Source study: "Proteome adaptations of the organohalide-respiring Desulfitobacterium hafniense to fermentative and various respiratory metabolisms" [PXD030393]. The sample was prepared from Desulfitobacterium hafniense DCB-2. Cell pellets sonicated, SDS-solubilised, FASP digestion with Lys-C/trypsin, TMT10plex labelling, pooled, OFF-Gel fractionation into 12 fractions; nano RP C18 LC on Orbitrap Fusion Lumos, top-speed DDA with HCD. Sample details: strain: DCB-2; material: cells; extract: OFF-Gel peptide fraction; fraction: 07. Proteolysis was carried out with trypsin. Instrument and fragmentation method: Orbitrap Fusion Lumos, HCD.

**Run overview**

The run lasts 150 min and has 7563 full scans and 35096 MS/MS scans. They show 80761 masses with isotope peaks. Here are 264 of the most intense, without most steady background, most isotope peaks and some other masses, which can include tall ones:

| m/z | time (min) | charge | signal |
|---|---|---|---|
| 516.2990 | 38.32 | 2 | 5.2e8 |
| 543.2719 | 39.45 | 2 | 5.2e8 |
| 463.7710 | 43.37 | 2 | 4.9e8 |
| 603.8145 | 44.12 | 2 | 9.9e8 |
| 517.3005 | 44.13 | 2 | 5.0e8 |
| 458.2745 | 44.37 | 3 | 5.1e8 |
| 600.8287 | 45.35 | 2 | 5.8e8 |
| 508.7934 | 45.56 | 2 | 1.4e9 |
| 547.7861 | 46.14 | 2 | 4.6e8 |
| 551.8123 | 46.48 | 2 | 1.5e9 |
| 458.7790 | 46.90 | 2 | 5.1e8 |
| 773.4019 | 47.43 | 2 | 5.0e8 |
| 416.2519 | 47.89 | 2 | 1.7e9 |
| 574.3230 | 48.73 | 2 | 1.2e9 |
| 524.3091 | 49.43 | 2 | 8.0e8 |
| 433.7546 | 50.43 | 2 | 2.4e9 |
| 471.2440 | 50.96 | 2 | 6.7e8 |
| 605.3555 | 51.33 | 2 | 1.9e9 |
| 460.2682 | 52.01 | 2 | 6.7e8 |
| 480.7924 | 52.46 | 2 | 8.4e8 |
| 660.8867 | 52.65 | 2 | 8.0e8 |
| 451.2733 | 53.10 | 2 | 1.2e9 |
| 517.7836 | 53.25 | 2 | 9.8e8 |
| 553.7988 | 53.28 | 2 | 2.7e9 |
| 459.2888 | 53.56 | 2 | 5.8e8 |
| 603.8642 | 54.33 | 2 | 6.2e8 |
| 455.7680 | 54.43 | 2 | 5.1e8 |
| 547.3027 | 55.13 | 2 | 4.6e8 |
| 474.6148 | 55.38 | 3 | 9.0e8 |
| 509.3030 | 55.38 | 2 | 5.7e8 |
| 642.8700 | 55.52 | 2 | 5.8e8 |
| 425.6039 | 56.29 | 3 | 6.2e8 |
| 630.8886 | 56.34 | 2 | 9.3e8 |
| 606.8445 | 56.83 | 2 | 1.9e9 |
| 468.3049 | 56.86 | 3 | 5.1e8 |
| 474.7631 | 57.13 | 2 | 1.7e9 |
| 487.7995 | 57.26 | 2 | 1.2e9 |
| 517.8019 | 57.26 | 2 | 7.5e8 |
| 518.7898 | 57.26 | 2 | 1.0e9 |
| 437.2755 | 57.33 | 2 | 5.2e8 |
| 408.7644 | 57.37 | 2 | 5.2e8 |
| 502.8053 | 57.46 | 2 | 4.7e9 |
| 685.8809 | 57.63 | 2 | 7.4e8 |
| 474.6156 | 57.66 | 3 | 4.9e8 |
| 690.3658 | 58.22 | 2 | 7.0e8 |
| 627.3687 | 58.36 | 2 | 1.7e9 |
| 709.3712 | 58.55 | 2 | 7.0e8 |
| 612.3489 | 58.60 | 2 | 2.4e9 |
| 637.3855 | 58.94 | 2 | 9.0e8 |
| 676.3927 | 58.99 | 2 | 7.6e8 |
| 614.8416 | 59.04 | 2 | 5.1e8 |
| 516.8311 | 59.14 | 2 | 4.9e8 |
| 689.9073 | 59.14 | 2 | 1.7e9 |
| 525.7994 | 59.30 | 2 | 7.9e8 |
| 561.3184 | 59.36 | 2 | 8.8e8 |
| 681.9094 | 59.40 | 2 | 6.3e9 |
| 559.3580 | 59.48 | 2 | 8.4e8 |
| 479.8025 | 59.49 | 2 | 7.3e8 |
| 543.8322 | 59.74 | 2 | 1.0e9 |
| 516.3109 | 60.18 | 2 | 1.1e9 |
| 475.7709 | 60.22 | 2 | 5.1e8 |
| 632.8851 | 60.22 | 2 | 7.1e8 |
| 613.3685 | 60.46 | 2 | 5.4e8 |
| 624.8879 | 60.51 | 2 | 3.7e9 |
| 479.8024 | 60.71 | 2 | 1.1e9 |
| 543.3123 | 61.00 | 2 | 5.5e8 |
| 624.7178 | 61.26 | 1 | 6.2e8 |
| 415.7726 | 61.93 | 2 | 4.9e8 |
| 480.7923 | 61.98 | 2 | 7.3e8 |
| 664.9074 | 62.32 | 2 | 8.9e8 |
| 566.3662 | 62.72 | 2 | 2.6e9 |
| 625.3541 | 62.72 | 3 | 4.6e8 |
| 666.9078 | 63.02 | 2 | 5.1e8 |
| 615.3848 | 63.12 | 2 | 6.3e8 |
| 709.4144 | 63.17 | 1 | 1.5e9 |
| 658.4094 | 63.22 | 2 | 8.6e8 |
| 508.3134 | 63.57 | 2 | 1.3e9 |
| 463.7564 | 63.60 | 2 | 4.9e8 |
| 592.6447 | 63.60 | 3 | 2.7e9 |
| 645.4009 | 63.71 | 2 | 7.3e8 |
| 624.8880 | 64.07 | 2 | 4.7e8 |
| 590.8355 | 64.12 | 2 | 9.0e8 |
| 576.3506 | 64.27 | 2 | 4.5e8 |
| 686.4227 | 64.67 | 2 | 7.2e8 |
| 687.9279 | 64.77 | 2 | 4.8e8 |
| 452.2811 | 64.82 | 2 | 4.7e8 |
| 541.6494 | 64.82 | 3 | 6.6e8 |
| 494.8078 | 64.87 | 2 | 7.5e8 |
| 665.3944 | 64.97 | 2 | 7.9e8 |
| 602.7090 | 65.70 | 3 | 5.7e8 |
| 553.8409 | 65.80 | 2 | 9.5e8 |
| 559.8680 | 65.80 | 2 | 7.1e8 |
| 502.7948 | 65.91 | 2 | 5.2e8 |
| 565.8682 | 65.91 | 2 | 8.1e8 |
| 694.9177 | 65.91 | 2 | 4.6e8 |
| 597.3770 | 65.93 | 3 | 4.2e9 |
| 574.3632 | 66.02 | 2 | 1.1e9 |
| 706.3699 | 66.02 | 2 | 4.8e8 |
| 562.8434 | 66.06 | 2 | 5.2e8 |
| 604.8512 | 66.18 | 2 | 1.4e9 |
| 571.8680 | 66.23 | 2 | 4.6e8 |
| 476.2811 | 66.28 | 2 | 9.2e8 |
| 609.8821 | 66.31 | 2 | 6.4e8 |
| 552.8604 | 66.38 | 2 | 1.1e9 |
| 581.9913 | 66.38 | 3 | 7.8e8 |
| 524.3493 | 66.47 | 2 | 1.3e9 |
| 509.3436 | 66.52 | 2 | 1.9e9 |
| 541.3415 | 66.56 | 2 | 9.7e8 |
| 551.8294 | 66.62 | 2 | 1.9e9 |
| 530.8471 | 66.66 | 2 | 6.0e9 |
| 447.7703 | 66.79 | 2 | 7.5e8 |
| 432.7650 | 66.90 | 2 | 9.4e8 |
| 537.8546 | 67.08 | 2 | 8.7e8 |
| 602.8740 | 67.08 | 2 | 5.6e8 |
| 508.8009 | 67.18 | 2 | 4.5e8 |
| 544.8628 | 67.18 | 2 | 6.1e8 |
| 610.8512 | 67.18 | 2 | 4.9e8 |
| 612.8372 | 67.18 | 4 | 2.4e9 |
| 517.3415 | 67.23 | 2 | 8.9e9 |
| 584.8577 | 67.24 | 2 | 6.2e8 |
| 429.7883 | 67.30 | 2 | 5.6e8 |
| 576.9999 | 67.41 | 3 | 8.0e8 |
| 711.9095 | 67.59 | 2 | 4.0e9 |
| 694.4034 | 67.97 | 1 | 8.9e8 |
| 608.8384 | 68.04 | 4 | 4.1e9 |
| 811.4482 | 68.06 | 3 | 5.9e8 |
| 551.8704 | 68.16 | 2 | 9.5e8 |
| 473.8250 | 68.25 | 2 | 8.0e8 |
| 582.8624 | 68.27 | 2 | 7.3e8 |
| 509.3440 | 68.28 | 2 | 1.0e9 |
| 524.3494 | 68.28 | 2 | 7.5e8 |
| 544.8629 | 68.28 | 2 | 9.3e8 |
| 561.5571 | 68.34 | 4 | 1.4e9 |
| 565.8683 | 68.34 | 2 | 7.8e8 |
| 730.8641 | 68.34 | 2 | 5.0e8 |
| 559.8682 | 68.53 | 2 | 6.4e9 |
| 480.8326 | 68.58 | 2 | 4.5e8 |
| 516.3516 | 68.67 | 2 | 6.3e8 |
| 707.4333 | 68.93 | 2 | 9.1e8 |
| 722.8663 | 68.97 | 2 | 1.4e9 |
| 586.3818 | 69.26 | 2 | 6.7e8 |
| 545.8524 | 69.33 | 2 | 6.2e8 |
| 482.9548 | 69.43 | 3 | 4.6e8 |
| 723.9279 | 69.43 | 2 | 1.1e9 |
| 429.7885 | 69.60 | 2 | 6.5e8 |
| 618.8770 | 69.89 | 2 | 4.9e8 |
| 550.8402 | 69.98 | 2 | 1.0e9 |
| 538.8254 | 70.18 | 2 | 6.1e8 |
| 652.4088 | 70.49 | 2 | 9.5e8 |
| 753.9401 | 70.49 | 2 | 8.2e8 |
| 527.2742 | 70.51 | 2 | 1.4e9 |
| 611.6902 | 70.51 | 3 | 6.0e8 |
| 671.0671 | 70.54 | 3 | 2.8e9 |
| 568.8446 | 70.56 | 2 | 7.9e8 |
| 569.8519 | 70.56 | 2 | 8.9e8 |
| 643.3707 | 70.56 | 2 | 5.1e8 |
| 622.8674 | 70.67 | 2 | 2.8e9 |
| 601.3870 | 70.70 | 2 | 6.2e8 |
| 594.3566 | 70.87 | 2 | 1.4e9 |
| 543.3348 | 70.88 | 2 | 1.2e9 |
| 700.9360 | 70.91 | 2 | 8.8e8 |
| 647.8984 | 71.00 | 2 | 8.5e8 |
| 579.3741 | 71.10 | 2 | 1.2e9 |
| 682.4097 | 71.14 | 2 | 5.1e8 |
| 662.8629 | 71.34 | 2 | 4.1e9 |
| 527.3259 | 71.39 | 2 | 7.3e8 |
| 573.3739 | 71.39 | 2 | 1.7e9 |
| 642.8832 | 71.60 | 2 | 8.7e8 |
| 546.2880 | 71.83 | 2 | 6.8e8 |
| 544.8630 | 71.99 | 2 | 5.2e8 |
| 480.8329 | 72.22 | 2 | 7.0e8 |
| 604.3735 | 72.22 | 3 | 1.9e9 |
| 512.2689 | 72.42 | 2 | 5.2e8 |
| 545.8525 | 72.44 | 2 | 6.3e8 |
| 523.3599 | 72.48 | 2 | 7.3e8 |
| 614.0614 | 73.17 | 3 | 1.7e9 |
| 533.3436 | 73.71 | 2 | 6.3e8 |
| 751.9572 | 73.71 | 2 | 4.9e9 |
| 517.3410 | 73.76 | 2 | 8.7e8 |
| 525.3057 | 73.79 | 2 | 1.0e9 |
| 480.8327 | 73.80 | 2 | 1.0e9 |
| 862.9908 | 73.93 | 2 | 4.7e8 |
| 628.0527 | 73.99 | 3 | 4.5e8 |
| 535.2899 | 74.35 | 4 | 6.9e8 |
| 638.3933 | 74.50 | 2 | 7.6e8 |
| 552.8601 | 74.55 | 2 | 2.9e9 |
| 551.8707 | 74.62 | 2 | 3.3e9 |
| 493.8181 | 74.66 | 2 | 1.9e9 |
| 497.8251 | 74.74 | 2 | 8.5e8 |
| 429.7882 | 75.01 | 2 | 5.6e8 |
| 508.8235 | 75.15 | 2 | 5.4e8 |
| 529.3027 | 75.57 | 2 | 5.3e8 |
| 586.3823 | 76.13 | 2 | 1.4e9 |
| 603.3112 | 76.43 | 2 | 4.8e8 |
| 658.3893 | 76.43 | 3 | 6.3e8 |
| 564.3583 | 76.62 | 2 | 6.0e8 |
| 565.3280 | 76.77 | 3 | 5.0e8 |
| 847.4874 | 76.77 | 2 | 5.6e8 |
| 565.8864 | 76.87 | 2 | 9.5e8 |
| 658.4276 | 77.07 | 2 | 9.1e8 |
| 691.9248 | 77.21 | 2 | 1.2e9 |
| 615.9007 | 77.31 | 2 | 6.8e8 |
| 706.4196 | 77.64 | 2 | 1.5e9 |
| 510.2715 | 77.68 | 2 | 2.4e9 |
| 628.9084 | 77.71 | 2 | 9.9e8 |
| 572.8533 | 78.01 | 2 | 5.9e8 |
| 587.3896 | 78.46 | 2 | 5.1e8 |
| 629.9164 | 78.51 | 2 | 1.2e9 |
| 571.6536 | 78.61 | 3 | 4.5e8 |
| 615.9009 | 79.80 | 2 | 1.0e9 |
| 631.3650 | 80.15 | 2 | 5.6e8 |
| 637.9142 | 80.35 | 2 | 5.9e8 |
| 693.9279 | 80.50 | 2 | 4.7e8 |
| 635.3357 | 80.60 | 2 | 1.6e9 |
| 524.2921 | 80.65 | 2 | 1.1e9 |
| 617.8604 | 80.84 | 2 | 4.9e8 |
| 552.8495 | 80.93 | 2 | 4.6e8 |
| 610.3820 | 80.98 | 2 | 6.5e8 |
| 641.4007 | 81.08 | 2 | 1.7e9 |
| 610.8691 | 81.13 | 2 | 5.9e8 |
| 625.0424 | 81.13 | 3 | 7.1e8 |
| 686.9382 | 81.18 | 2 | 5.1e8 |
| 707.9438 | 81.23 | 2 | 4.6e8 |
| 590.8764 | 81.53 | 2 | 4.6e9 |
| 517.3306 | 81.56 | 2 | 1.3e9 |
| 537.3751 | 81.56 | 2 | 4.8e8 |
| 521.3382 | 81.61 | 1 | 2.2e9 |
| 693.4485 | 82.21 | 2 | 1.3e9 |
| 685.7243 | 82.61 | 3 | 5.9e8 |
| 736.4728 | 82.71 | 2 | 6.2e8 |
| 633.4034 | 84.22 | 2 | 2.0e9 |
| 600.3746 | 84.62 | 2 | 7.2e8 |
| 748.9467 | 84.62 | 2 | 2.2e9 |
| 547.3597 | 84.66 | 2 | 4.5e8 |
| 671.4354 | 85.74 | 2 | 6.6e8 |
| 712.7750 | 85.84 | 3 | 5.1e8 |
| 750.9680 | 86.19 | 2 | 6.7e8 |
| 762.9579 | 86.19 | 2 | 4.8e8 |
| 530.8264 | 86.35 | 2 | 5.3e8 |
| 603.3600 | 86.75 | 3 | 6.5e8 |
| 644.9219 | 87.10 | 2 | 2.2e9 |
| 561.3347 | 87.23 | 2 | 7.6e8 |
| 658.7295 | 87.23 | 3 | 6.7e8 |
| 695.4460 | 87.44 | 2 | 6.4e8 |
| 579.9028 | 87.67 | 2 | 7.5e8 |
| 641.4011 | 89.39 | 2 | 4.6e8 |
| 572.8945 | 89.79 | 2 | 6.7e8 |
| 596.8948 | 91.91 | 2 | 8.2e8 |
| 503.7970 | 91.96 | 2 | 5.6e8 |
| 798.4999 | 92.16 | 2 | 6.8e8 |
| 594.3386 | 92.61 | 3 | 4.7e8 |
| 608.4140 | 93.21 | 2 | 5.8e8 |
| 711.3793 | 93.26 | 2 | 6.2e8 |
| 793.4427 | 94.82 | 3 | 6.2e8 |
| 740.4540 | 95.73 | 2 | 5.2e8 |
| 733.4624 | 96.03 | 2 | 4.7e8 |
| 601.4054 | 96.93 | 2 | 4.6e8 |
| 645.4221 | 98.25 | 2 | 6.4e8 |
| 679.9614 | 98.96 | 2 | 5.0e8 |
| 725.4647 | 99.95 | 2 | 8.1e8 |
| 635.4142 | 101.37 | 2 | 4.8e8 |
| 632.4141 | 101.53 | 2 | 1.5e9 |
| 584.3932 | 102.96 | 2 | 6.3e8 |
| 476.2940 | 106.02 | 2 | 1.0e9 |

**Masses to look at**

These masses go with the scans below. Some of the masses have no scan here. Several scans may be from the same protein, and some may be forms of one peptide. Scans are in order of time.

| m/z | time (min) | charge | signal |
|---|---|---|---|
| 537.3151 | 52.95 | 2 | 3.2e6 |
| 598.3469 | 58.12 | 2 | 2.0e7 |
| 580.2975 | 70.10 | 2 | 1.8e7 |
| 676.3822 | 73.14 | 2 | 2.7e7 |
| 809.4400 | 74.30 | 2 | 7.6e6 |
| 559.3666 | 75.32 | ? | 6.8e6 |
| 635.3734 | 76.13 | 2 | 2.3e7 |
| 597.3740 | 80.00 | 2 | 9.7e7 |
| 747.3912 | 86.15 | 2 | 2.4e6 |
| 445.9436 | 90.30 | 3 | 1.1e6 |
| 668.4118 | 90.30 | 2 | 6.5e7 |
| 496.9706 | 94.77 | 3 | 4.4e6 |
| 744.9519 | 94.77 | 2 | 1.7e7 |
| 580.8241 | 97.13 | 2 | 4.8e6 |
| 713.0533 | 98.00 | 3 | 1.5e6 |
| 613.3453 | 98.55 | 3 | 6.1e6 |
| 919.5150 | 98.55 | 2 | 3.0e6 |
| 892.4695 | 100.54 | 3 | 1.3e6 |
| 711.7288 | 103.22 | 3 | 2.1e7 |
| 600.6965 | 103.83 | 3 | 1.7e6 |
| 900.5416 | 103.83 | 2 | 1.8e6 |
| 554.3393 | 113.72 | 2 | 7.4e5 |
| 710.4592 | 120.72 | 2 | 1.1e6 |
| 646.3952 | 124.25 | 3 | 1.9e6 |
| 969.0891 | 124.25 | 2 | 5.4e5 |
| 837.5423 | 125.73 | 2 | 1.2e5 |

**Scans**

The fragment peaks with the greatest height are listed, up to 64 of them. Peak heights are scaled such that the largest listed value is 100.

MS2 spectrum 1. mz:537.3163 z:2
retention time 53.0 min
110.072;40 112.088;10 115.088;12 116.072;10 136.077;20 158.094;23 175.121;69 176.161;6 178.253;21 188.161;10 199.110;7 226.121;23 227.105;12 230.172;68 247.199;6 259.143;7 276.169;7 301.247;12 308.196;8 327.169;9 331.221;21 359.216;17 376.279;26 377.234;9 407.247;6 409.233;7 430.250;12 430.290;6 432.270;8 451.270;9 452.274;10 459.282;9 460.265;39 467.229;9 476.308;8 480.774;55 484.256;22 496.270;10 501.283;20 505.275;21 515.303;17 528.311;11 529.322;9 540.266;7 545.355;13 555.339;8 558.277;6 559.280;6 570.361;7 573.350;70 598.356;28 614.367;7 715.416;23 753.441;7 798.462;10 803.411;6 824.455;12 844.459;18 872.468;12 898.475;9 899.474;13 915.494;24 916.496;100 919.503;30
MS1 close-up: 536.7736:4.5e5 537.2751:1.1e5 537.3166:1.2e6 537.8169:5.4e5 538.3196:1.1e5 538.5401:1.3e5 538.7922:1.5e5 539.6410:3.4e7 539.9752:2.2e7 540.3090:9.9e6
Peptide matches: {"(tmt)-ETLPQTR": "98%"}
From: Oligopeptide/dipeptide ABC transporter, ATPase subunit (Dhaf_0338, B8G1N2)
Peak identities:
573.350 b3+
175.121 y1+
230.172 cleaved tag
460.265 b2+
715.416 y6+
158.094 y1-NH3+
484.256 y4-NH3+
331.221 a1+
501.283 y4+
359.216 b1+
545.355 a3+
528.311 precursor-H2O++
112.088 R-NH3 immonium
798.462 b5+
327.169 internal PQT
432.270 a2+
555.339 b3-H2O+
259.143 y2-NH3+
614.367 y5+
276.169 y2+

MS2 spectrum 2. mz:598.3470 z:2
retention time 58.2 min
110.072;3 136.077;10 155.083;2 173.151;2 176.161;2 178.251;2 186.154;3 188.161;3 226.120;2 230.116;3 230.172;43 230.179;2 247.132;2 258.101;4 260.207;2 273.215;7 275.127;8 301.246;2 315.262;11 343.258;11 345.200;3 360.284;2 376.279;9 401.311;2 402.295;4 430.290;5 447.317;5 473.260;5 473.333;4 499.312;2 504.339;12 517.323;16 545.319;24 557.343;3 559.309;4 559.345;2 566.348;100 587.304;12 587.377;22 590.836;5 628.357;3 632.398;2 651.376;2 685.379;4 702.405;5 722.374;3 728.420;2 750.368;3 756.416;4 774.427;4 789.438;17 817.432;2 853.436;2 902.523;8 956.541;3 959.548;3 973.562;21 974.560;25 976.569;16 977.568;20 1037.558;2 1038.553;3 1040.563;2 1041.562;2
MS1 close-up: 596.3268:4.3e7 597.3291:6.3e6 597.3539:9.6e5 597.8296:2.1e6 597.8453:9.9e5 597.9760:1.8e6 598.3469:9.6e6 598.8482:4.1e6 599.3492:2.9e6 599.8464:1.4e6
Peptide matches: {"(tmt)-LSDM(ox)GAK(tmt)": "99%"}
From: pyridoxal kinase (Dhaf_2653, B8FW67)
Peak identities:
566.348 precursor-CH4SO++
230.172 cleaved tag
545.319 b3+
587.377 y4-CH4SO+
789.438 y6-CH4SO+
517.323 a3+
504.339 y3+
315.262 a1+
343.258 b1+
376.279 y1+
702.405 y5-CH4SO+
447.317 y2+
430.290 b2+
685.379 b5-CH4SO+
402.295 a2+
756.416 b6-CH4SO+
628.357 b4-CH4SO+
853.436 y6+
651.376 y4+

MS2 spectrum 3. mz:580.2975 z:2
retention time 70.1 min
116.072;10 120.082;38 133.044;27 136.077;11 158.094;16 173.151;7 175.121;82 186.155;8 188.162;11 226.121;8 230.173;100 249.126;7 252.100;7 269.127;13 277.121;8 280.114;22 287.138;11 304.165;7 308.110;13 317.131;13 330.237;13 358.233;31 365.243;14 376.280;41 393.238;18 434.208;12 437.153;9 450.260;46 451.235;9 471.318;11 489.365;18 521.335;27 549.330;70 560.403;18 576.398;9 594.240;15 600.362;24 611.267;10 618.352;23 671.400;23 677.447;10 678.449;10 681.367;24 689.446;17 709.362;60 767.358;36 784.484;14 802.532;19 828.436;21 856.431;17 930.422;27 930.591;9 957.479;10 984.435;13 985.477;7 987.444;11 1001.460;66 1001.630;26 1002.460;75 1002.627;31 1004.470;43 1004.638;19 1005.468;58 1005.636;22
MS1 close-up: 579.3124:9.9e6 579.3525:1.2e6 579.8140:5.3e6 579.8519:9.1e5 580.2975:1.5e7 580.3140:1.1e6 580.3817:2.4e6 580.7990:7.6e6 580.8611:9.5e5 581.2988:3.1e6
Peptide matches: {"(tmt)-YGVC(cam)FER": "99%"}
From: pyridoxal kinase (Dhaf_2653, B8FW67)
Peak identities:
230.173 cleaved tag
175.121 y1+
549.330 b3+
709.362 b4+
450.260 b2+
120.082 F immonium
767.358 y6+
521.335 a3+
133.044 C(cam) immonium
681.367 a4+
828.436 a5+
393.238 b1+
856.431 b5+
158.094 y1-NH3+
594.240 y4-NH3+
365.243 a1+
317.131 internal GVC(cam)
434.208 y3-NH3+
287.138 y2-NH3+
136.077 Y immonium
957.479 a6+
611.267 y4+
437.153 internal C(cam)FE
451.235 y3+
985.477 b6+
304.165 y2+

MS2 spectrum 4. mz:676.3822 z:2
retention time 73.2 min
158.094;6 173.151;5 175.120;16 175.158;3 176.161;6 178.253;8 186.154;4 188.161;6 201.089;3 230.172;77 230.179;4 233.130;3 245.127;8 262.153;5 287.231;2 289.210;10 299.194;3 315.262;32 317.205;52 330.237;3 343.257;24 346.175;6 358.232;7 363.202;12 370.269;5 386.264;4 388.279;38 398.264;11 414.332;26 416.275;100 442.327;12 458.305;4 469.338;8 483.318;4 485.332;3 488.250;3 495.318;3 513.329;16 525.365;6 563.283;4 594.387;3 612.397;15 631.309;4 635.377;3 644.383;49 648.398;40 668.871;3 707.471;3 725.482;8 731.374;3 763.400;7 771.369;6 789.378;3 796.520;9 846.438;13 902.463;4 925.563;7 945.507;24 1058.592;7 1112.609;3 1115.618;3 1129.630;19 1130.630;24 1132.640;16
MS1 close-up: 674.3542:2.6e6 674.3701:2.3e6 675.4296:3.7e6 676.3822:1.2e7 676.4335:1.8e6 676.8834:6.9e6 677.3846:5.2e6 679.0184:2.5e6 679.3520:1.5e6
Peptide matches: {"(tmt)-IVM(ox)SIAETSR": "99%"}
From: Hydrogenase expression/formation protein HypE (Dhaf_3633, B8FQW3)
Peak identities:
230.172 cleaved tag
644.383 precursor-CH4SO++
315.262 a1+
414.332 a2+
343.257 b1+
945.507 y9-CH4SO+
175.120 y1+
612.397 b4-CH4SO+
846.438 y8-CH4SO+
363.202 y3+
442.327 b2+
796.520 b6-CH4SO+
245.127 y2-NH3+
725.482 b5-CH4SO+
763.400 y7+
925.563 b7-CH4SO+
158.094 y1-NH3+
525.365 b3-CH4SO+
346.175 y3-NH3+
262.153 y2+
563.283 y5+

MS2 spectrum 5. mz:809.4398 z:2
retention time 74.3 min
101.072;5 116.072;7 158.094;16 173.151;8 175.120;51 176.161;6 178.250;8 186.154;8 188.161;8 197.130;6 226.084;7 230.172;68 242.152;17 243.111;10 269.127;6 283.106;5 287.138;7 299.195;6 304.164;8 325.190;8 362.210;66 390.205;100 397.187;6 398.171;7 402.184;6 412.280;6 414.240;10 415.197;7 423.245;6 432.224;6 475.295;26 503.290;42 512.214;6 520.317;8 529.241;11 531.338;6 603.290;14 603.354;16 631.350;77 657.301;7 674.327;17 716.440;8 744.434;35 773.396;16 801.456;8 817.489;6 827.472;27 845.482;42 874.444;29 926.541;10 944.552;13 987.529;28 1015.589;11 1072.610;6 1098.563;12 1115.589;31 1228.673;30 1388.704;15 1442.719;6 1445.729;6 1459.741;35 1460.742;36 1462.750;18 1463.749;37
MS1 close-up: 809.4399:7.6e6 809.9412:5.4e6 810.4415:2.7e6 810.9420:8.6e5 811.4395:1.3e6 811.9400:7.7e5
Peptide matches: {"(tmt)-C(cam)IQLTVAGNQER": "99%"}
From: pyridoxal kinase (Dhaf_2653, B8FW67)
Peak identities:
390.205 b1+
631.350 b3+
230.172 cleaved tag
362.210 a1+
175.120 y1+
845.482 b5+
503.290 b2+
744.434 b4+
1115.589 y10+
1228.673 y11+
874.444 y8+
987.529 y9+
827.472 b5-H2O+
475.295 a2+
674.327 y6+
242.152 internal IQ
158.094 y1-NH3+
603.354 a3+
773.396 y7+
603.290 y5+
944.552 b6+
1098.563 y10-NH3+
529.241 y4-NH3+
1015.589 b7+
926.541 b6-H2O+
243.111 internal NQ
716.440 a4+
304.164 y2+
287.138 y2-NH3+
415.197 y3-NH3+
657.301 y6-NH3+
432.224 y3+
1072.610 b8+
817.489 a5+
101.072 Q immonium

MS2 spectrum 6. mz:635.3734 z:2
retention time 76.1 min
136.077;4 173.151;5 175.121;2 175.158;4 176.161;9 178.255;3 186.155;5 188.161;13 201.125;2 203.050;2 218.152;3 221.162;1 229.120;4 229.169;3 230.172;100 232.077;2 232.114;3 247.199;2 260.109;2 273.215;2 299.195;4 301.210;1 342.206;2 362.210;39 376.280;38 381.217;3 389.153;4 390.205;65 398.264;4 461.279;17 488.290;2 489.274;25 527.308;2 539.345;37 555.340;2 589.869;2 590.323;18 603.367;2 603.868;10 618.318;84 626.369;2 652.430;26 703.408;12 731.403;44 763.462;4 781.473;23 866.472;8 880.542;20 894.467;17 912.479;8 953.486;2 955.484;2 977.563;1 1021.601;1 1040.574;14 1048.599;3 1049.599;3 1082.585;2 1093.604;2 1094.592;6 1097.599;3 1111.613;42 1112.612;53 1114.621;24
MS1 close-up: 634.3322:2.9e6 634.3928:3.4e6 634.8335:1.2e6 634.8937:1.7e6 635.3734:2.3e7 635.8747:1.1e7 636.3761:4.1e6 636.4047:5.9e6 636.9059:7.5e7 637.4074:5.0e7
Peptide matches: no reliable match

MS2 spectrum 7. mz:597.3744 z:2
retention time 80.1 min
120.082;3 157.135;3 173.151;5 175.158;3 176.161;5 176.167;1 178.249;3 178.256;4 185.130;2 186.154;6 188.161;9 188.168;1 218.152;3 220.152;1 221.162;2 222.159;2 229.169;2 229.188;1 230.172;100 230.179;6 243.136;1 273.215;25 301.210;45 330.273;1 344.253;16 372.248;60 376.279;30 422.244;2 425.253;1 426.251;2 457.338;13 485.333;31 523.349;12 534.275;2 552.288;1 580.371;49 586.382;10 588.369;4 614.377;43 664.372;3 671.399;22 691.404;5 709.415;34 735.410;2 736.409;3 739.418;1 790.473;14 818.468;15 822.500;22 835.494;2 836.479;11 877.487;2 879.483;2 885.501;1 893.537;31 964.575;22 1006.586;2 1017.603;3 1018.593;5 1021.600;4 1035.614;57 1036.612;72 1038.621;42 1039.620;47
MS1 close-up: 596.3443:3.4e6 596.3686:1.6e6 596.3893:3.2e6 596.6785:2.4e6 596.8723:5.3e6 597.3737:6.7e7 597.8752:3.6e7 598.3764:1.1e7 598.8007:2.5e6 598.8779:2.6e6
Peptide matches: {"(tmt)-AALEGFK(tmt)": "99%"}
From: Threonine synthase (Dhaf_3053, B8G015)
Peak identities:
230.172 cleaved tag
372.248 b2+
580.371 y3+
301.210 b1+
614.377 b4+
709.415 y4+
893.537 y6+
485.333 b3+
376.279 y1+
273.215 a1+
822.500 y5+
671.399 b5+
344.253 a2+
818.468 b6+
790.473 a6+
457.338 a3+
523.349 y2+
586.382 a4+
691.404 y4-H2O+
588.369 precursor-H2O++
120.082 F immonium
157.135 internal AL-CO
185.130 internal AL
243.136 internal LE

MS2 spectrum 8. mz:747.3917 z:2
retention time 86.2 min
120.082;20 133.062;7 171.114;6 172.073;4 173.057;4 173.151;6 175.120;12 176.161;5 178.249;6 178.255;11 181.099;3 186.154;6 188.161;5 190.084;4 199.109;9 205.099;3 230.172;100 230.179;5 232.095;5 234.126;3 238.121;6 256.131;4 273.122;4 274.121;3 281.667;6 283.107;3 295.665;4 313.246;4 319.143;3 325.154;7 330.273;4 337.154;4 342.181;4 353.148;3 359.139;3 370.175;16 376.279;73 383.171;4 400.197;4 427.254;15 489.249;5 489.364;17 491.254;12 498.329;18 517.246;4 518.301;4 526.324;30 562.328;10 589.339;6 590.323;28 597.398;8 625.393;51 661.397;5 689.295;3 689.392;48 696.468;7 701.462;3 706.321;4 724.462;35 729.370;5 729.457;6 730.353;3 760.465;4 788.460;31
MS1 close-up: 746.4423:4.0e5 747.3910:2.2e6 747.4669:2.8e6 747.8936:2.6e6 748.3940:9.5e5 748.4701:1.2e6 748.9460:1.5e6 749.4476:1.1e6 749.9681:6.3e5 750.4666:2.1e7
Peptide matches: {"(tmt)-M(ox)NVVVPTGNFGN": "99%"}
From: Threonine synthase (Dhaf_3053, B8G015)
Peak identities:
230.172 cleaved tag
625.393 b4-CH4SO+
689.392 b4+
724.462 b5-CH4SO+
788.460 b5+
526.324 b3-CH4SO+
590.323 b3+
120.082 F immonium
370.175 internal PTGN
427.254 b2-CH4SO+
491.254 b2+
562.328 a3+
133.062 y1+
238.121 internal PTG-H2O
661.397 a4+
517.246 internal PTGNF
172.073 y2-H2O+
760.465 a5+
190.084 y2+
706.321 y7+
173.057 y2-NH3+
337.154 y3+
256.131 internal PTG
273.122 internal TGN
689.295 y7-NH3+
319.143 y3-H2O+

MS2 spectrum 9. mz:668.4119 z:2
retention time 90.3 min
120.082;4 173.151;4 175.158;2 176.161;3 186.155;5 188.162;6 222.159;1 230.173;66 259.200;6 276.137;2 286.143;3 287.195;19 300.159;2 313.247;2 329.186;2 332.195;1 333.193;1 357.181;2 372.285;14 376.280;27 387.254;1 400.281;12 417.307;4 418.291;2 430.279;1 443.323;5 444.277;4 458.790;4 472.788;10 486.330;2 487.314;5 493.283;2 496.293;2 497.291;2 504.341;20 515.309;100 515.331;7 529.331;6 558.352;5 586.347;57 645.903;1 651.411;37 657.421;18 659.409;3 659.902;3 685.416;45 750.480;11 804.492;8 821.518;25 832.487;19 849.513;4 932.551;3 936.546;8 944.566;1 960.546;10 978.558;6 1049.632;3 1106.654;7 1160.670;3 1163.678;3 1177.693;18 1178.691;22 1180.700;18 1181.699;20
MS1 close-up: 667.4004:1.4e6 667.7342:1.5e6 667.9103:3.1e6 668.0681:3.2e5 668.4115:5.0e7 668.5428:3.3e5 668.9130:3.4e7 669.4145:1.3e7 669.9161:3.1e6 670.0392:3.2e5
Peptide matches: {"(tmt)-GLDAVFQK(tmt)": "99%"}
From: Protein-export membrane protein SecG (Dhaf_4714, B8FXV8)
Peak identities:
515.309 b3+
230.173 cleaved tag
586.347 b4+
685.416 b5+
651.411 y3+
376.280 y1+
821.518 y5+
504.341 y2+
832.487 b6+
287.195 b1+
657.421 a5+
372.285 a2+
400.281 b2+
750.480 y4+
960.546 b7+
936.546 y6+
804.492 y5-NH3+
259.200 a1+
558.352 a4+
487.314 a3+
120.082 F immonium
932.551 a7+
286.143 internal DAV
1049.632 y7+
659.902 precursor-NH3++
659.409 precursor-H2O++
276.137 internal FQ
300.159 internal LDA
486.330 y2-H2O+

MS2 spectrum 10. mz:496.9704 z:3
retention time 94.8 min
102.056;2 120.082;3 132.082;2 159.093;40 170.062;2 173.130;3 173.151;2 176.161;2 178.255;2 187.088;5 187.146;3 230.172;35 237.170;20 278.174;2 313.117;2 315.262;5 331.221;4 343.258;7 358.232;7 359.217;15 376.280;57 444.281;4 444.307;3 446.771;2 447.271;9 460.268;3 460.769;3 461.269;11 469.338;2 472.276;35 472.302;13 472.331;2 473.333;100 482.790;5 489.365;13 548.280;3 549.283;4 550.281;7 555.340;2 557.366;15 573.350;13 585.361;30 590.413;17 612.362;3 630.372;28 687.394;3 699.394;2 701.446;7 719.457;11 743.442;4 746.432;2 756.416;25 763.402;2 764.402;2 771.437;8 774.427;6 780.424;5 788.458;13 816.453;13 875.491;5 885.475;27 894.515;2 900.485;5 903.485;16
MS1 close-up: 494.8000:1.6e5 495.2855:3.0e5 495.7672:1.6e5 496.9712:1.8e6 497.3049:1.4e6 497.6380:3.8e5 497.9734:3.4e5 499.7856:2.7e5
Peptide matches: {"(tmt)-EITGWSIPK(tmt)": "99%"}
From: Threonine synthase (Dhaf_3053, B8G015)
Peak identities:
473.333 y2+
376.280 y1+
159.093 W immonium
230.172 cleaved tag
630.372 b4+
885.475 b6-H2O+
237.170 y2++
903.485 b6+
359.217 b1+
816.453 b5+
472.302 b2+
573.350 b3+
788.458 a5+
875.491 a6+
331.221 a1+
444.307 a2+
612.362 b4-H2O+
102.056 E immonium
555.340 b3-H2O+

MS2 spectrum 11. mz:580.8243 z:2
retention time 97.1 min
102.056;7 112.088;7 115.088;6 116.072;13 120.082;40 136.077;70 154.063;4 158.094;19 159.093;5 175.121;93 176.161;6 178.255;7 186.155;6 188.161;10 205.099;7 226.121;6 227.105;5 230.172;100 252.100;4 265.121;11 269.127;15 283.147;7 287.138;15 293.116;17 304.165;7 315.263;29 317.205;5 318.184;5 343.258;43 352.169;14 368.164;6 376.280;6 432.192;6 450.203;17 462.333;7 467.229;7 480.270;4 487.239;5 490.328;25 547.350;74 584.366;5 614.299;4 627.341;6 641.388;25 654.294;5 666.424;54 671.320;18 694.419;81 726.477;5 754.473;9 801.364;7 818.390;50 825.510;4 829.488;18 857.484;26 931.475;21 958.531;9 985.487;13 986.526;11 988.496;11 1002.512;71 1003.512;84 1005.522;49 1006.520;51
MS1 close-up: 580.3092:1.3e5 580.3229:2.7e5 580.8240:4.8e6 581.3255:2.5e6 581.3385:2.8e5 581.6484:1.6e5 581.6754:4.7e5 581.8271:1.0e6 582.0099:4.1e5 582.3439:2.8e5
Peptide matches: {"(tmt)-LFGFYER": "99%"}
From: GCN5-related N-acetyltransferase (Dhaf_2383, B8FTH8)
Peak identities:
230.172 cleaved tag
175.121 y1+
694.419 b4+
547.350 b3+
136.077 Y immonium
666.424 a4+
818.390 y6+
343.258 b1+
120.082 F immonium
315.263 a1+
857.484 b5+
490.328 b2+
158.094 y1-NH3+
829.488 a5+
671.320 y5+
293.116 internal YE
450.203 y3-NH3+
287.138 y2-NH3+
352.169 internal FGF
265.121 internal YE-CO
986.526 b6+
958.531 a6+
801.364 y6-NH3+
304.165 y2+
112.088 R-NH3 immonium
467.229 y3+
205.099 internal FG
462.333 a2+
102.056 E immonium
368.164 internal GFY
654.294 y5-NH3+
614.299 y4+

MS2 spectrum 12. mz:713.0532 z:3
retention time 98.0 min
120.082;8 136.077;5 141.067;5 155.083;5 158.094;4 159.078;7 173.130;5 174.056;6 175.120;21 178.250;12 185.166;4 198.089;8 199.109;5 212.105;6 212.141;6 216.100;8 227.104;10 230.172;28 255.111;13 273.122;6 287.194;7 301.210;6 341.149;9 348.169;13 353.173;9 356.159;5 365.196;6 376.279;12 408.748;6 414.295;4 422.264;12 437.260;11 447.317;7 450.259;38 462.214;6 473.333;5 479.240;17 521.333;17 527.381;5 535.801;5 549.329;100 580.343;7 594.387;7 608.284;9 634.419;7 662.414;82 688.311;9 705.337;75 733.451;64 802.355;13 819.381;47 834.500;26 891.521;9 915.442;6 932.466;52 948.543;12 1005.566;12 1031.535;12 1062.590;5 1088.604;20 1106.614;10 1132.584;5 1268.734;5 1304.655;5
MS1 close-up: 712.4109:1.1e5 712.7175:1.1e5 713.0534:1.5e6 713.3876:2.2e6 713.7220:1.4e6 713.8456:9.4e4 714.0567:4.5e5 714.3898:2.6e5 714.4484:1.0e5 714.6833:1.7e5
Peptide matches: {"(tmt)-GYVIATGGGTVLNPENW(kyn)R": "90%"}
From: Shikimate kinase (aroK, B8FQ91)
Peak identities:
549.329 b3+
662.414 b4+
705.337 y5+
733.451 b5+
932.466 y7+
819.381 y6+
450.259 b2+
230.172 cleaved tag
834.500 b6+
175.120 y1+
1088.604 b10-H2O+
521.333 a3+
479.240 y3+
348.169 y2-NH3+
802.355 y6-NH3+
1005.566 b9+
1031.535 y8+
422.264 a2+
948.543 b8+
227.104 internal PE
1106.614 b10+
688.311 y5-NH3+
353.173 y5++
341.149 internal NPE
608.284 y4+
891.521 b7+
216.100 internal TGG
198.089 internal TGG-H2O
634.419 a4+
159.078 internal TG
287.194 b1+
915.442 y7-NH3+
273.122 internal TGGG
462.214 y3-NH3+
212.105 internal NP
365.196 y2+
141.067 internal TG-H2O
136.077 Y immonium
199.109 internal PE-CO
1132.584 y9+
158.094 y1-NH3+

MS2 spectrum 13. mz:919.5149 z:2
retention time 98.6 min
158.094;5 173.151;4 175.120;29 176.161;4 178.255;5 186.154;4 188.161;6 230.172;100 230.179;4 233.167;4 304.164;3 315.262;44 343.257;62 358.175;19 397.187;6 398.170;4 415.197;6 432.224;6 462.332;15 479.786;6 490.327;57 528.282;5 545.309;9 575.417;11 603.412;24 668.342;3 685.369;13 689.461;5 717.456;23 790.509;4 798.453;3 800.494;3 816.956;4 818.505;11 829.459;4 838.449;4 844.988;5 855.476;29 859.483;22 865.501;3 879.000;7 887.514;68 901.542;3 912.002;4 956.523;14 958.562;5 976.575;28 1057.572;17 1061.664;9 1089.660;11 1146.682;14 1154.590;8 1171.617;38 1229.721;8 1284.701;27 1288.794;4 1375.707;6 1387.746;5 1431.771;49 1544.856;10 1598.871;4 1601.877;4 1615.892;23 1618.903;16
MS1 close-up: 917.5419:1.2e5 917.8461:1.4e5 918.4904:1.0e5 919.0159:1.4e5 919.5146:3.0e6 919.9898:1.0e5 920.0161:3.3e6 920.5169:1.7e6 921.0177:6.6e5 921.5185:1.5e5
Peptide matches: {"(tmt)-IFINTTGIGM(ox)IQER": "99%"}
From: Hydrogenase expression/formation protein HypE (Dhaf_3633, B8FQW3)
Peak identities:
230.172 cleaved tag
887.514 precursor-CH4SO++
343.257 b1+
490.327 b2+
1431.771 y13-CH4SO+
315.262 a1+
1171.617 y11-CH4SO+
175.120 y1+
855.476 y8-CH4SO+
976.575 b7+
1284.701 y12-CH4SO+
603.412 b3+
717.456 b4+
1057.572 y10-CH4SO+
462.332 a2+
1146.682 b9+
956.523 y9-CH4SO+
685.369 y6-CH4SO+
818.505 b5+
1089.660 b8+
575.417 a3+
1061.664 a8+
545.309 y4+
1229.721 b10-CH4SO+
415.197 y3-NH3+
432.224 y3+
158.094 y1-NH3+
528.282 y4-NH3+
689.461 a4+
958.562 b7-H2O+
790.509 a5+
798.453 y7-CH4SO+
304.164 y2+
901.542 b6-H2O+
800.494 b5-H2O+

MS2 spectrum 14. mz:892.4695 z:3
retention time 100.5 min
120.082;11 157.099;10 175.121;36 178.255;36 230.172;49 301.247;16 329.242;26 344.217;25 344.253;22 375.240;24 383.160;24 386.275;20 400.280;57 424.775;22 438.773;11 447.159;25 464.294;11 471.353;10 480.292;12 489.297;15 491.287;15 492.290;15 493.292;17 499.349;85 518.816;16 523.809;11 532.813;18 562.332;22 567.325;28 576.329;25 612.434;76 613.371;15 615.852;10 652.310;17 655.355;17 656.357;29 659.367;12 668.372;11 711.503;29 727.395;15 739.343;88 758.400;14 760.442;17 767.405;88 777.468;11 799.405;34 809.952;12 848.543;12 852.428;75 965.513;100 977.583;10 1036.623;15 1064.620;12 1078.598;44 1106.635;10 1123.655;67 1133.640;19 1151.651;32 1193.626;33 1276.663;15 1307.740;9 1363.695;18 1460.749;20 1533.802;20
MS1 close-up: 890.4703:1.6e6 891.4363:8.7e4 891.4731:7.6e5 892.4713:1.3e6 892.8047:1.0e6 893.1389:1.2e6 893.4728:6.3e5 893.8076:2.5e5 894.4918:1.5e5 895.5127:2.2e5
Peptide matches: {"(tmt)-RPFFVTSSPSM(ox)DILISSNFER": "99%"}
From: Threonine synthase (Dhaf_3053, B8G015)
Peak identities:
965.513 y8+
739.343 y6+
852.428 y7+
1123.655 a8+
230.172 cleaved tag
1078.598 y9+
175.121 y1+
799.405 b12++
1193.626 y10+
1151.651 b8+
567.325 b8-H2O++
576.329 b8++
447.159 internal PSM(ox)D
1533.802 b12-CH4SO+
1460.749 y13-CH4SO+
386.275 b1+
1133.640 b8-H2O+
532.813 b7++
1363.695 y12-CH4SO+
760.442 b4-NH3+
652.310 y5+
1036.623 a7+
489.297 b6++
613.371 b3-NH3+
1276.663 y11-CH4SO+
1064.620 b7+
480.292 b6-H2O++
659.367 b10-H2O++
438.773 b5++
668.372 b10++
523.809 b7-H2O++
120.082 F immonium
777.468 b4+
977.583 b6+
615.852 b9-H2O++

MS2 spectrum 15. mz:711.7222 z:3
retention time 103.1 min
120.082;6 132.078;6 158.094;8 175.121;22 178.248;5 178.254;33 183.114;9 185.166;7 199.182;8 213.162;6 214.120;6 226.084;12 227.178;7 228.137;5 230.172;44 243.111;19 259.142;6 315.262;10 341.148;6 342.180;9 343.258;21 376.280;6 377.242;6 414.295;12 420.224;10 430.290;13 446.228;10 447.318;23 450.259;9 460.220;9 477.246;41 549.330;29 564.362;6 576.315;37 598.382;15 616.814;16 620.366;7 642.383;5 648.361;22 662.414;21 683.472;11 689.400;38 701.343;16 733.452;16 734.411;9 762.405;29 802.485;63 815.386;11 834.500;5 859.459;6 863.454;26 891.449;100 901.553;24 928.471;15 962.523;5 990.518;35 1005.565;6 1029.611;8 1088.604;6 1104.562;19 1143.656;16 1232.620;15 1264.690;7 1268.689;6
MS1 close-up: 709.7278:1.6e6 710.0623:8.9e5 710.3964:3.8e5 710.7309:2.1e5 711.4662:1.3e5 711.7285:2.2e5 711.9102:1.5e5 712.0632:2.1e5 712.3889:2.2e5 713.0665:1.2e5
Relative to scan 12, this peptide measures about 3.99 Da lighter. Shared peaks include that scan's b2+, b3+, b4+, b5+, b6+, b9+ and y1+. Shifted by that mass: scan 12's y5+ to 701.343, y6+ to 815.386, y7+ to 928.471.
Peptide matches: {"(tmt)-GYVIATGGGTVLNPENWR": "99%"}
From: Shikimate kinase (aroK, B8FQ91)
Peak identities:
230.172 cleaved tag
549.330 b3+
175.121 y1+
662.414 b4+
733.452 b5+
701.343 y5+
928.471 y7+
815.386 y6+
450.259 b2+
158.094 y1-NH3+
1005.565 b9+
1088.604 b10-H2O+
834.500 b6+

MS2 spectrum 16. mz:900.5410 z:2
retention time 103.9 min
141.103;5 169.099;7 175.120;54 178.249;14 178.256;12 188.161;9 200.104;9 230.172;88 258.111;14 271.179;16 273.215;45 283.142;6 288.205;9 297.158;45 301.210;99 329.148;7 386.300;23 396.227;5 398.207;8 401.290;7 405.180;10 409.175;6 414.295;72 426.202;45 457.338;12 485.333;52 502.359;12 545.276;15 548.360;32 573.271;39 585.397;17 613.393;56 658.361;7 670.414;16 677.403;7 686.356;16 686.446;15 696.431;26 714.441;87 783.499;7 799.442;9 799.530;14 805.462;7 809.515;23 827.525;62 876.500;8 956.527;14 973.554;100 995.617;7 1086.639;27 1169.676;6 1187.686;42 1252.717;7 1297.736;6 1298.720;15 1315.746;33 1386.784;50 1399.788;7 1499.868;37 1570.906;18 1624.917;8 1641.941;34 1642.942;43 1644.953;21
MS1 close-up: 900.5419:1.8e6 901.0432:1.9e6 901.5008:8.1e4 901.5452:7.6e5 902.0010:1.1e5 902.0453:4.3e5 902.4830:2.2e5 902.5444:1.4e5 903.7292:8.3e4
Peptide matches: {"(tmt)-ALAQTIPAQEFIIR": "99%"}
From: GCN5-related N-acetyltransferase (Dhaf_2383, B8FTH8)
Peak identities:
973.554 y8+
301.210 b1+
230.172 cleaved tag
714.441 b5+
414.295 b2+
827.525 b6+
613.393 b4+
175.120 y1+
485.333 b3+
1386.784 y12+
273.215 a1+
297.158 internal PAQ
426.202 internal PAQE
1187.686 y10+
573.271 internal PAQEF
1499.868 y13+
1315.746 y11+
548.360 y4+
1086.639 y9+
696.431 b5-H2O+
386.300 a2+
809.515 b6-H2O+
585.397 a4+
686.356 internal PAQEFI
271.179 y2-NH3+
686.446 a5+
1298.720 y11-NH3+
956.527 y8-NH3+
258.111 internal QE
799.530 a6+
457.338 a3+
405.180 internal QEF
288.205 y2+
200.104 internal AQ
876.500 y7+
169.099 internal PA
329.148 internal AQE
677.403 y5+
401.290 y3+
995.617 b8+
1252.717 b10+
805.462 y6+
1399.788 b11+
1169.676 y10-H2O+
1297.736 y11-H2O+
141.103 internal PA-CO

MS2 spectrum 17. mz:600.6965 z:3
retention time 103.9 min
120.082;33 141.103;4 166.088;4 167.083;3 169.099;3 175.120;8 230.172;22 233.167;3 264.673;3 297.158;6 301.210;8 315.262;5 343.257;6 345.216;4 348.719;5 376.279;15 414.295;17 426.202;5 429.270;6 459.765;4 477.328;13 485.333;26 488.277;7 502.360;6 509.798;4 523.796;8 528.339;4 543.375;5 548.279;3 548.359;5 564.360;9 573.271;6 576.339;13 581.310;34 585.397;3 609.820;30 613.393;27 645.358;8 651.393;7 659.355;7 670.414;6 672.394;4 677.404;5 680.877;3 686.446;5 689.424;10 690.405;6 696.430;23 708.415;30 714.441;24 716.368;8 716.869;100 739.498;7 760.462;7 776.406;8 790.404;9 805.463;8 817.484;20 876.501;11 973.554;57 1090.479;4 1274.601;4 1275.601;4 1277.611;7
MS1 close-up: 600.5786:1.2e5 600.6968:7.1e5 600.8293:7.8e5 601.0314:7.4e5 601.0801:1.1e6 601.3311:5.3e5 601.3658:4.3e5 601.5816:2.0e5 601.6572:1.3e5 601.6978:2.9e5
The same neutral mass as scan 16, in a different charge state and at about the same time. Shared peaks include scan 16's b4+, b5+, y1+, y4+, y5+, y6+, y7+ and y8+.
Peptide matches: {"(tmt)-ALAQTIPAQEFIIR": "99%"}
From: GCN5-related N-acetyltransferase (Dhaf_2383, B8FTH8)
Peak identities:
973.554 y8+
120.082 F immonium
613.393 b4+
485.333 b3+
714.441 b5+
696.430 b5-H2O+
230.172 cleaved tag
414.295 b2+
876.501 y7+
175.120 y1+
301.210 b1+
805.463 y6+
297.158 internal PAQ
573.271 internal PAQEF
548.359 y4+
426.202 internal PAQE
677.404 y5+
686.446 a5+
585.397 a4+

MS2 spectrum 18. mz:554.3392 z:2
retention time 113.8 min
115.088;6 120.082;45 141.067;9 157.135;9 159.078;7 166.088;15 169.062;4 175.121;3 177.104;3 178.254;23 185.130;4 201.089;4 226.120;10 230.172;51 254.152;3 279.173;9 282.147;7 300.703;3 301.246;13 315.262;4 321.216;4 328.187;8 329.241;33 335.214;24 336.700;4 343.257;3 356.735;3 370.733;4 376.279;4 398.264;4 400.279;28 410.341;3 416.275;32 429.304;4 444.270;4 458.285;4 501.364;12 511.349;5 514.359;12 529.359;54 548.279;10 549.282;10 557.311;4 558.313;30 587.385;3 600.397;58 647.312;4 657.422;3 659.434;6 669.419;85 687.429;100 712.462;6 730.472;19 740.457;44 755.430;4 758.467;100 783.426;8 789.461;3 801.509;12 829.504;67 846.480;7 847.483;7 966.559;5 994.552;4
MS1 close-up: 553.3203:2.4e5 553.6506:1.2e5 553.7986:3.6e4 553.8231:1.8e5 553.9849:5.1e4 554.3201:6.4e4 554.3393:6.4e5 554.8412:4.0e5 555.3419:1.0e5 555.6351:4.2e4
Peptide matches: {"(tmt)-VSIASAAIF": "99%"}
From: Protein-export membrane protein SecG (Dhaf_4714, B8FXV8)
Peak identities:
687.429 b5+
758.467 b6+
669.419 b5-H2O+
829.504 b7+
600.397 b4+
529.359 b3+
230.172 cleaved tag
120.082 F immonium
740.457 b6-H2O+
329.241 b1+
416.275 b2+
730.472 a6+
166.088 y1+
301.246 a1+
501.364 a3+
801.509 a7+
279.173 y2+
157.135 internal IA-CO
141.067 internal AS-H2O
159.078 internal AS
659.434 a5+
511.349 b3-H2O+
185.130 internal IA
398.264 b2-H2O+

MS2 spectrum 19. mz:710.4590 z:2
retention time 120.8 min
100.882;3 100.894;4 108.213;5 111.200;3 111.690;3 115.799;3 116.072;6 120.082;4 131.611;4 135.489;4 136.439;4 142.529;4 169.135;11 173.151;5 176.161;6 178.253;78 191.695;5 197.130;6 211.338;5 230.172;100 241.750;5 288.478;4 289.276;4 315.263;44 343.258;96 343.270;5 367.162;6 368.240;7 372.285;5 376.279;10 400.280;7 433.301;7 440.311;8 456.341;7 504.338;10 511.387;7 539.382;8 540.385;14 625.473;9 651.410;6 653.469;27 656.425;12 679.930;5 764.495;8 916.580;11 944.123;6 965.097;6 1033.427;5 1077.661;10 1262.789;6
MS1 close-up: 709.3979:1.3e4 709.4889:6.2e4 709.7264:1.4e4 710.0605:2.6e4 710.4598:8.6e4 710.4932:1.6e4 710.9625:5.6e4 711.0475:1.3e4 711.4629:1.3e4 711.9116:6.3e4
Peptide matches: {"(tmt)-ILAELFAGK(tmt)": "99%"}
From: Stage 0 sporulation protein A homolog (Dhaf_1561, B8FP86)
Peak identities:
230.172 cleaved tag
343.258 b1+
315.263 a1+
656.425 b4+
916.580 b6+
376.279 y1+
504.338 y3+
1077.661 y8+
764.495 y5+
456.341 b2+
433.301 y2+
651.410 y4+
120.082 F immonium

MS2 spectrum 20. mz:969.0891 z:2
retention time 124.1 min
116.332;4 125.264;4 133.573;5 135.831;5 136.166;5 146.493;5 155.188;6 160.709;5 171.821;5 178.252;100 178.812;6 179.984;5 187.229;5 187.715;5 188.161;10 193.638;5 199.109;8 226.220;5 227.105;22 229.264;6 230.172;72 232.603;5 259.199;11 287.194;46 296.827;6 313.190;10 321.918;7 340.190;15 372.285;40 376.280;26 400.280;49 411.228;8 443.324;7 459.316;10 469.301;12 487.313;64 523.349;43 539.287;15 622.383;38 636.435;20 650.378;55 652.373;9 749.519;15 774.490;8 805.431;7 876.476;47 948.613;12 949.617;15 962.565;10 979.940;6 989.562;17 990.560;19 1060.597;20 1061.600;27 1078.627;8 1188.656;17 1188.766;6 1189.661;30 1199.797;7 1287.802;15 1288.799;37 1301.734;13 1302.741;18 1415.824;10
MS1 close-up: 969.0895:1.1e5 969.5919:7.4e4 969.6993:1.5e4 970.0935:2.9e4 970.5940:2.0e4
Peptide matches: {"(tmt)-GISYPELAQLIFK(tmt)": "99%"}
From: Threonine synthase (Dhaf_3053, B8G015)
Peak identities:
230.172 cleaved tag
487.313 b3+
650.378 b4+
400.280 b2+
876.476 b6+
287.194 b1+
523.349 y2+
372.285 a2+
622.383 a4+
376.280 y1+
227.105 internal PE
636.435 y3+
1060.597 b8+
990.560 b7+ 13C
1302.741 b10+ 13C
1188.656 b9+
989.562 b7+
1287.802 y9+
539.287 internal PELAQ
340.190 internal PEL
749.519 y4+
1301.734 b10+
948.613 y6+
469.301 b3-H2O+
259.199 a1+
459.316 a3+
313.190 internal LAQ
652.373 internal PELAQL
199.109 internal PE-CO
411.228 internal PELA

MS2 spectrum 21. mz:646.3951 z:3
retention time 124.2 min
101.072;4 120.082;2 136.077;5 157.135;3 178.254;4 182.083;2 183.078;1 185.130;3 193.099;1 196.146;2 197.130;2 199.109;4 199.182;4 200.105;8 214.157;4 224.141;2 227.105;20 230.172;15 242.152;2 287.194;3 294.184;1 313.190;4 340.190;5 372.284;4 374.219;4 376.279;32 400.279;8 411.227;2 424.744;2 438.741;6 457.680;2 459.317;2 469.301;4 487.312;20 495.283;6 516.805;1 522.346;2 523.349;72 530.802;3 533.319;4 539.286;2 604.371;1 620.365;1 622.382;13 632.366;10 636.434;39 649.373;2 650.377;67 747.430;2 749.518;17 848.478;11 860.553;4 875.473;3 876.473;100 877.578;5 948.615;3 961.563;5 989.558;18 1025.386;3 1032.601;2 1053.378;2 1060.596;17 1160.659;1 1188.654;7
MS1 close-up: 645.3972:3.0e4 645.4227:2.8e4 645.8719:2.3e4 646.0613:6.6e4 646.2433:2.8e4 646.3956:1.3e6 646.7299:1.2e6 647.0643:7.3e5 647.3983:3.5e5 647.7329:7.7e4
The same neutral mass as scan 20, at another charge and at about the same time. Shared peaks include that scan's b7+, b8+, b9+, y1+, y2+, y3+, y4+ and y6+.
Peptide matches: {"(tmt)-GISYPELAQLIFK(tmt)": "99%"}
From: Threonine synthase (Dhaf_3053, B8G015)
Peak identities:
876.473 b6+
523.349 y2+
650.377 b4+
636.434 y3+
376.279 y1+
487.312 b3+
227.105 internal PE
989.558 b7+
749.518 y4+
1060.596 b8+
230.172 cleaved tag
622.382 a4+
848.478 a6+
632.366 b4-H2O+
400.279 b2+
200.105 internal AQ
1188.654 b9+
136.077 Y immonium
340.190 internal PEL
877.578 y5+
961.563 a7+
469.301 b3-H2O+
199.109 internal PE-CO
372.284 a2+
860.553 y5-NH3+
214.157 internal QL-CO
313.190 internal LAQ
101.072 Q immonium
287.194 b1+
185.130 internal LA
948.615 y6+
157.135 internal LA-CO
459.317 a3+
242.152 internal QL
539.286 internal PELAQ
747.430 b5+
411.227 internal PELA
120.082 F immonium
1032.601 a8+
1160.659 a9+

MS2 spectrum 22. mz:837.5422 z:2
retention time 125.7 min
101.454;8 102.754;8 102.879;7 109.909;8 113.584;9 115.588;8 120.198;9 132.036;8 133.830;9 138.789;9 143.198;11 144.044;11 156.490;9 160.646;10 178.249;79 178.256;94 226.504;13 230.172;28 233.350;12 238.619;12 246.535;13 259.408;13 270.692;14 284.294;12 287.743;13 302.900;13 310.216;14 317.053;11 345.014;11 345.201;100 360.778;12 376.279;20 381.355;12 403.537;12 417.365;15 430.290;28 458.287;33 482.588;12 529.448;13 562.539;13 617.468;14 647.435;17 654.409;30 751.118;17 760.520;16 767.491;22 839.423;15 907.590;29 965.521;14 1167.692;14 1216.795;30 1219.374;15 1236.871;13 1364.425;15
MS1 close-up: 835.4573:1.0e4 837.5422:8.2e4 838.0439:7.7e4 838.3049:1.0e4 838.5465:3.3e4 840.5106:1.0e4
Peptide matches: {"(tmt)-DIPVIFLSALK(tmt)": "95%"}
From: Stage 0 sporulation protein A homolog (Dhaf_1561, B8FP86)
Peak identities:
345.201 b1+
458.287 b2+
654.409 b4+
1216.795 y9+
907.590 y6+
230.172 cleaved tag
430.290 a2+
767.491 b5+
376.279 y1+
647.435 y4+
760.520 y5+
310.216 internal IPV

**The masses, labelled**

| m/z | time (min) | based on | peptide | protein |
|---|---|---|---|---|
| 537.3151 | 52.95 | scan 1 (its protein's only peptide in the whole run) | (tmt)-ETLPQTR | Oligopeptide/dipeptide ABC transporter, ATPase subunit (B8G1N2) (rests on one peptide) |
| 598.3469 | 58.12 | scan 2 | (tmt)-LSDM(ox)GAK(tmt) | pyridoxal kinase (B8FW67) |
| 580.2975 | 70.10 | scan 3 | (tmt)-YGVC(cam)FER | pyridoxal kinase (B8FW67) |
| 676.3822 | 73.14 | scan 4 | (tmt)-IVM(ox)SIAETSR | Hydrogenase expression/formation protein HypE (B8FQW3) |
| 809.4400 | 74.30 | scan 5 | (tmt)-C(cam)IQLTVAGNQER | pyridoxal kinase (B8FW67) |
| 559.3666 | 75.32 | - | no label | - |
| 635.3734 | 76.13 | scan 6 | no label | - |
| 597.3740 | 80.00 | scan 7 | (tmt)-AALEGFK(tmt) | Threonine synthase (B8G015) |
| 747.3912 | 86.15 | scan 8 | (tmt)-M(ox)NVVVPTGNFGN | Threonine synthase (B8G015) |
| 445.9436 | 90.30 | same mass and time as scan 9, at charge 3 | (tmt)-GLDAVFQK(tmt) | Protein-export membrane protein SecG (B8FXV8) |
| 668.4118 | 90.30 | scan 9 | (tmt)-GLDAVFQK(tmt) | Protein-export membrane protein SecG (B8FXV8) |
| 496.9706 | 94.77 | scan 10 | (tmt)-EITGWSIPK(tmt) | Threonine synthase (B8G015) |
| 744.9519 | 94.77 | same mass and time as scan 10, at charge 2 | (tmt)-EITGWSIPK(tmt) | Threonine synthase (B8G015) |
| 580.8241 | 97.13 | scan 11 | (tmt)-LFGFYER | GCN5-related N-acetyltransferase (B8FTH8) |
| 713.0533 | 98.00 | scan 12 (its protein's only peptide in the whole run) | (tmt)-GYVIATGGGTVLNPENW(kyn)R | aroK (rests on one peptide) |
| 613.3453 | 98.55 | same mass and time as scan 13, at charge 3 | (tmt)-IFINTTGIGM(ox)IQER | Hydrogenase expression/formation protein HypE (B8FQW3) |
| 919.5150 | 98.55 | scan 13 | (tmt)-IFINTTGIGM(ox)IQER | Hydrogenase expression/formation protein HypE (B8FQW3) |
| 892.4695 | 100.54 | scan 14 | (tmt)-RPFFVTSSPSM(ox)DILISSNFER | Threonine synthase (B8G015) |
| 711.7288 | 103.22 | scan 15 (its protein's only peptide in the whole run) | (tmt)-GYVIATGGGTVLNPENWR | aroK (rests on one peptide) |
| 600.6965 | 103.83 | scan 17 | (tmt)-ALAQTIPAQEFIIR | GCN5-related N-acetyltransferase (B8FTH8) |
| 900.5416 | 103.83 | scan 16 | (tmt)-ALAQTIPAQEFIIR | GCN5-related N-acetyltransferase (B8FTH8) |
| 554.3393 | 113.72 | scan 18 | (tmt)-VSIASAAIF | Protein-export membrane protein SecG (B8FXV8) |
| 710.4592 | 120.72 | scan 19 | (tmt)-ILAELFAGK(tmt) | Stage 0 sporulation protein A homolog (B8FP86) |
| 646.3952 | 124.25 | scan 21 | (tmt)-GISYPELAQLIFK(tmt) | Threonine synthase (B8G015) |
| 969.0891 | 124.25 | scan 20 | (tmt)-GISYPELAQLIFK(tmt) | Threonine synthase (B8G015) |
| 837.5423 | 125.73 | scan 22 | (tmt)-DIPVIFLSALK(tmt) | Stage 0 sporulation protein A homolog (B8FP86) |

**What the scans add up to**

- Scans 2, 3 and 5: 3 peptides of pyridoxal kinase (Dhaf_2653, B8FW67). These scans cover residues 173-179, 252-263 and 265-271 of its 284 residues.
- Scans 4 and 13: 2 peptides of Hydrogenase expression/formation protein HypE (Dhaf_3633, B8FQW3). These scans cover residues 106-115 and 137-150 of its 330 residues.
- Scans 7, 8, 10, 14, 20 and 21: 5 peptides of Threonine synthase (Dhaf_3053, B8G015). These scans cover residues 45-57, 145-151, 256-267, 307-327 and 453-461 of its 494 residues.
- Scans 9 and 18: 2 peptides of Protein-export membrane protein SecG (Dhaf_4714, B8FXV8). These scans cover residues 46-62 of its 74 residues.
- Scans 11, 16 and 17: 2 peptides of GCN5-related N-acetyltransferase (Dhaf_2383, B8FTH8). These scans cover residues 121-127 and 241-254 of its 302 residues.
- Scans 19 and 22: 2 peptides of Stage 0 sporulation protein A homolog (Dhaf_1561, B8FP86). These scans cover residues 64-72 and 233-243 of its 455 residues.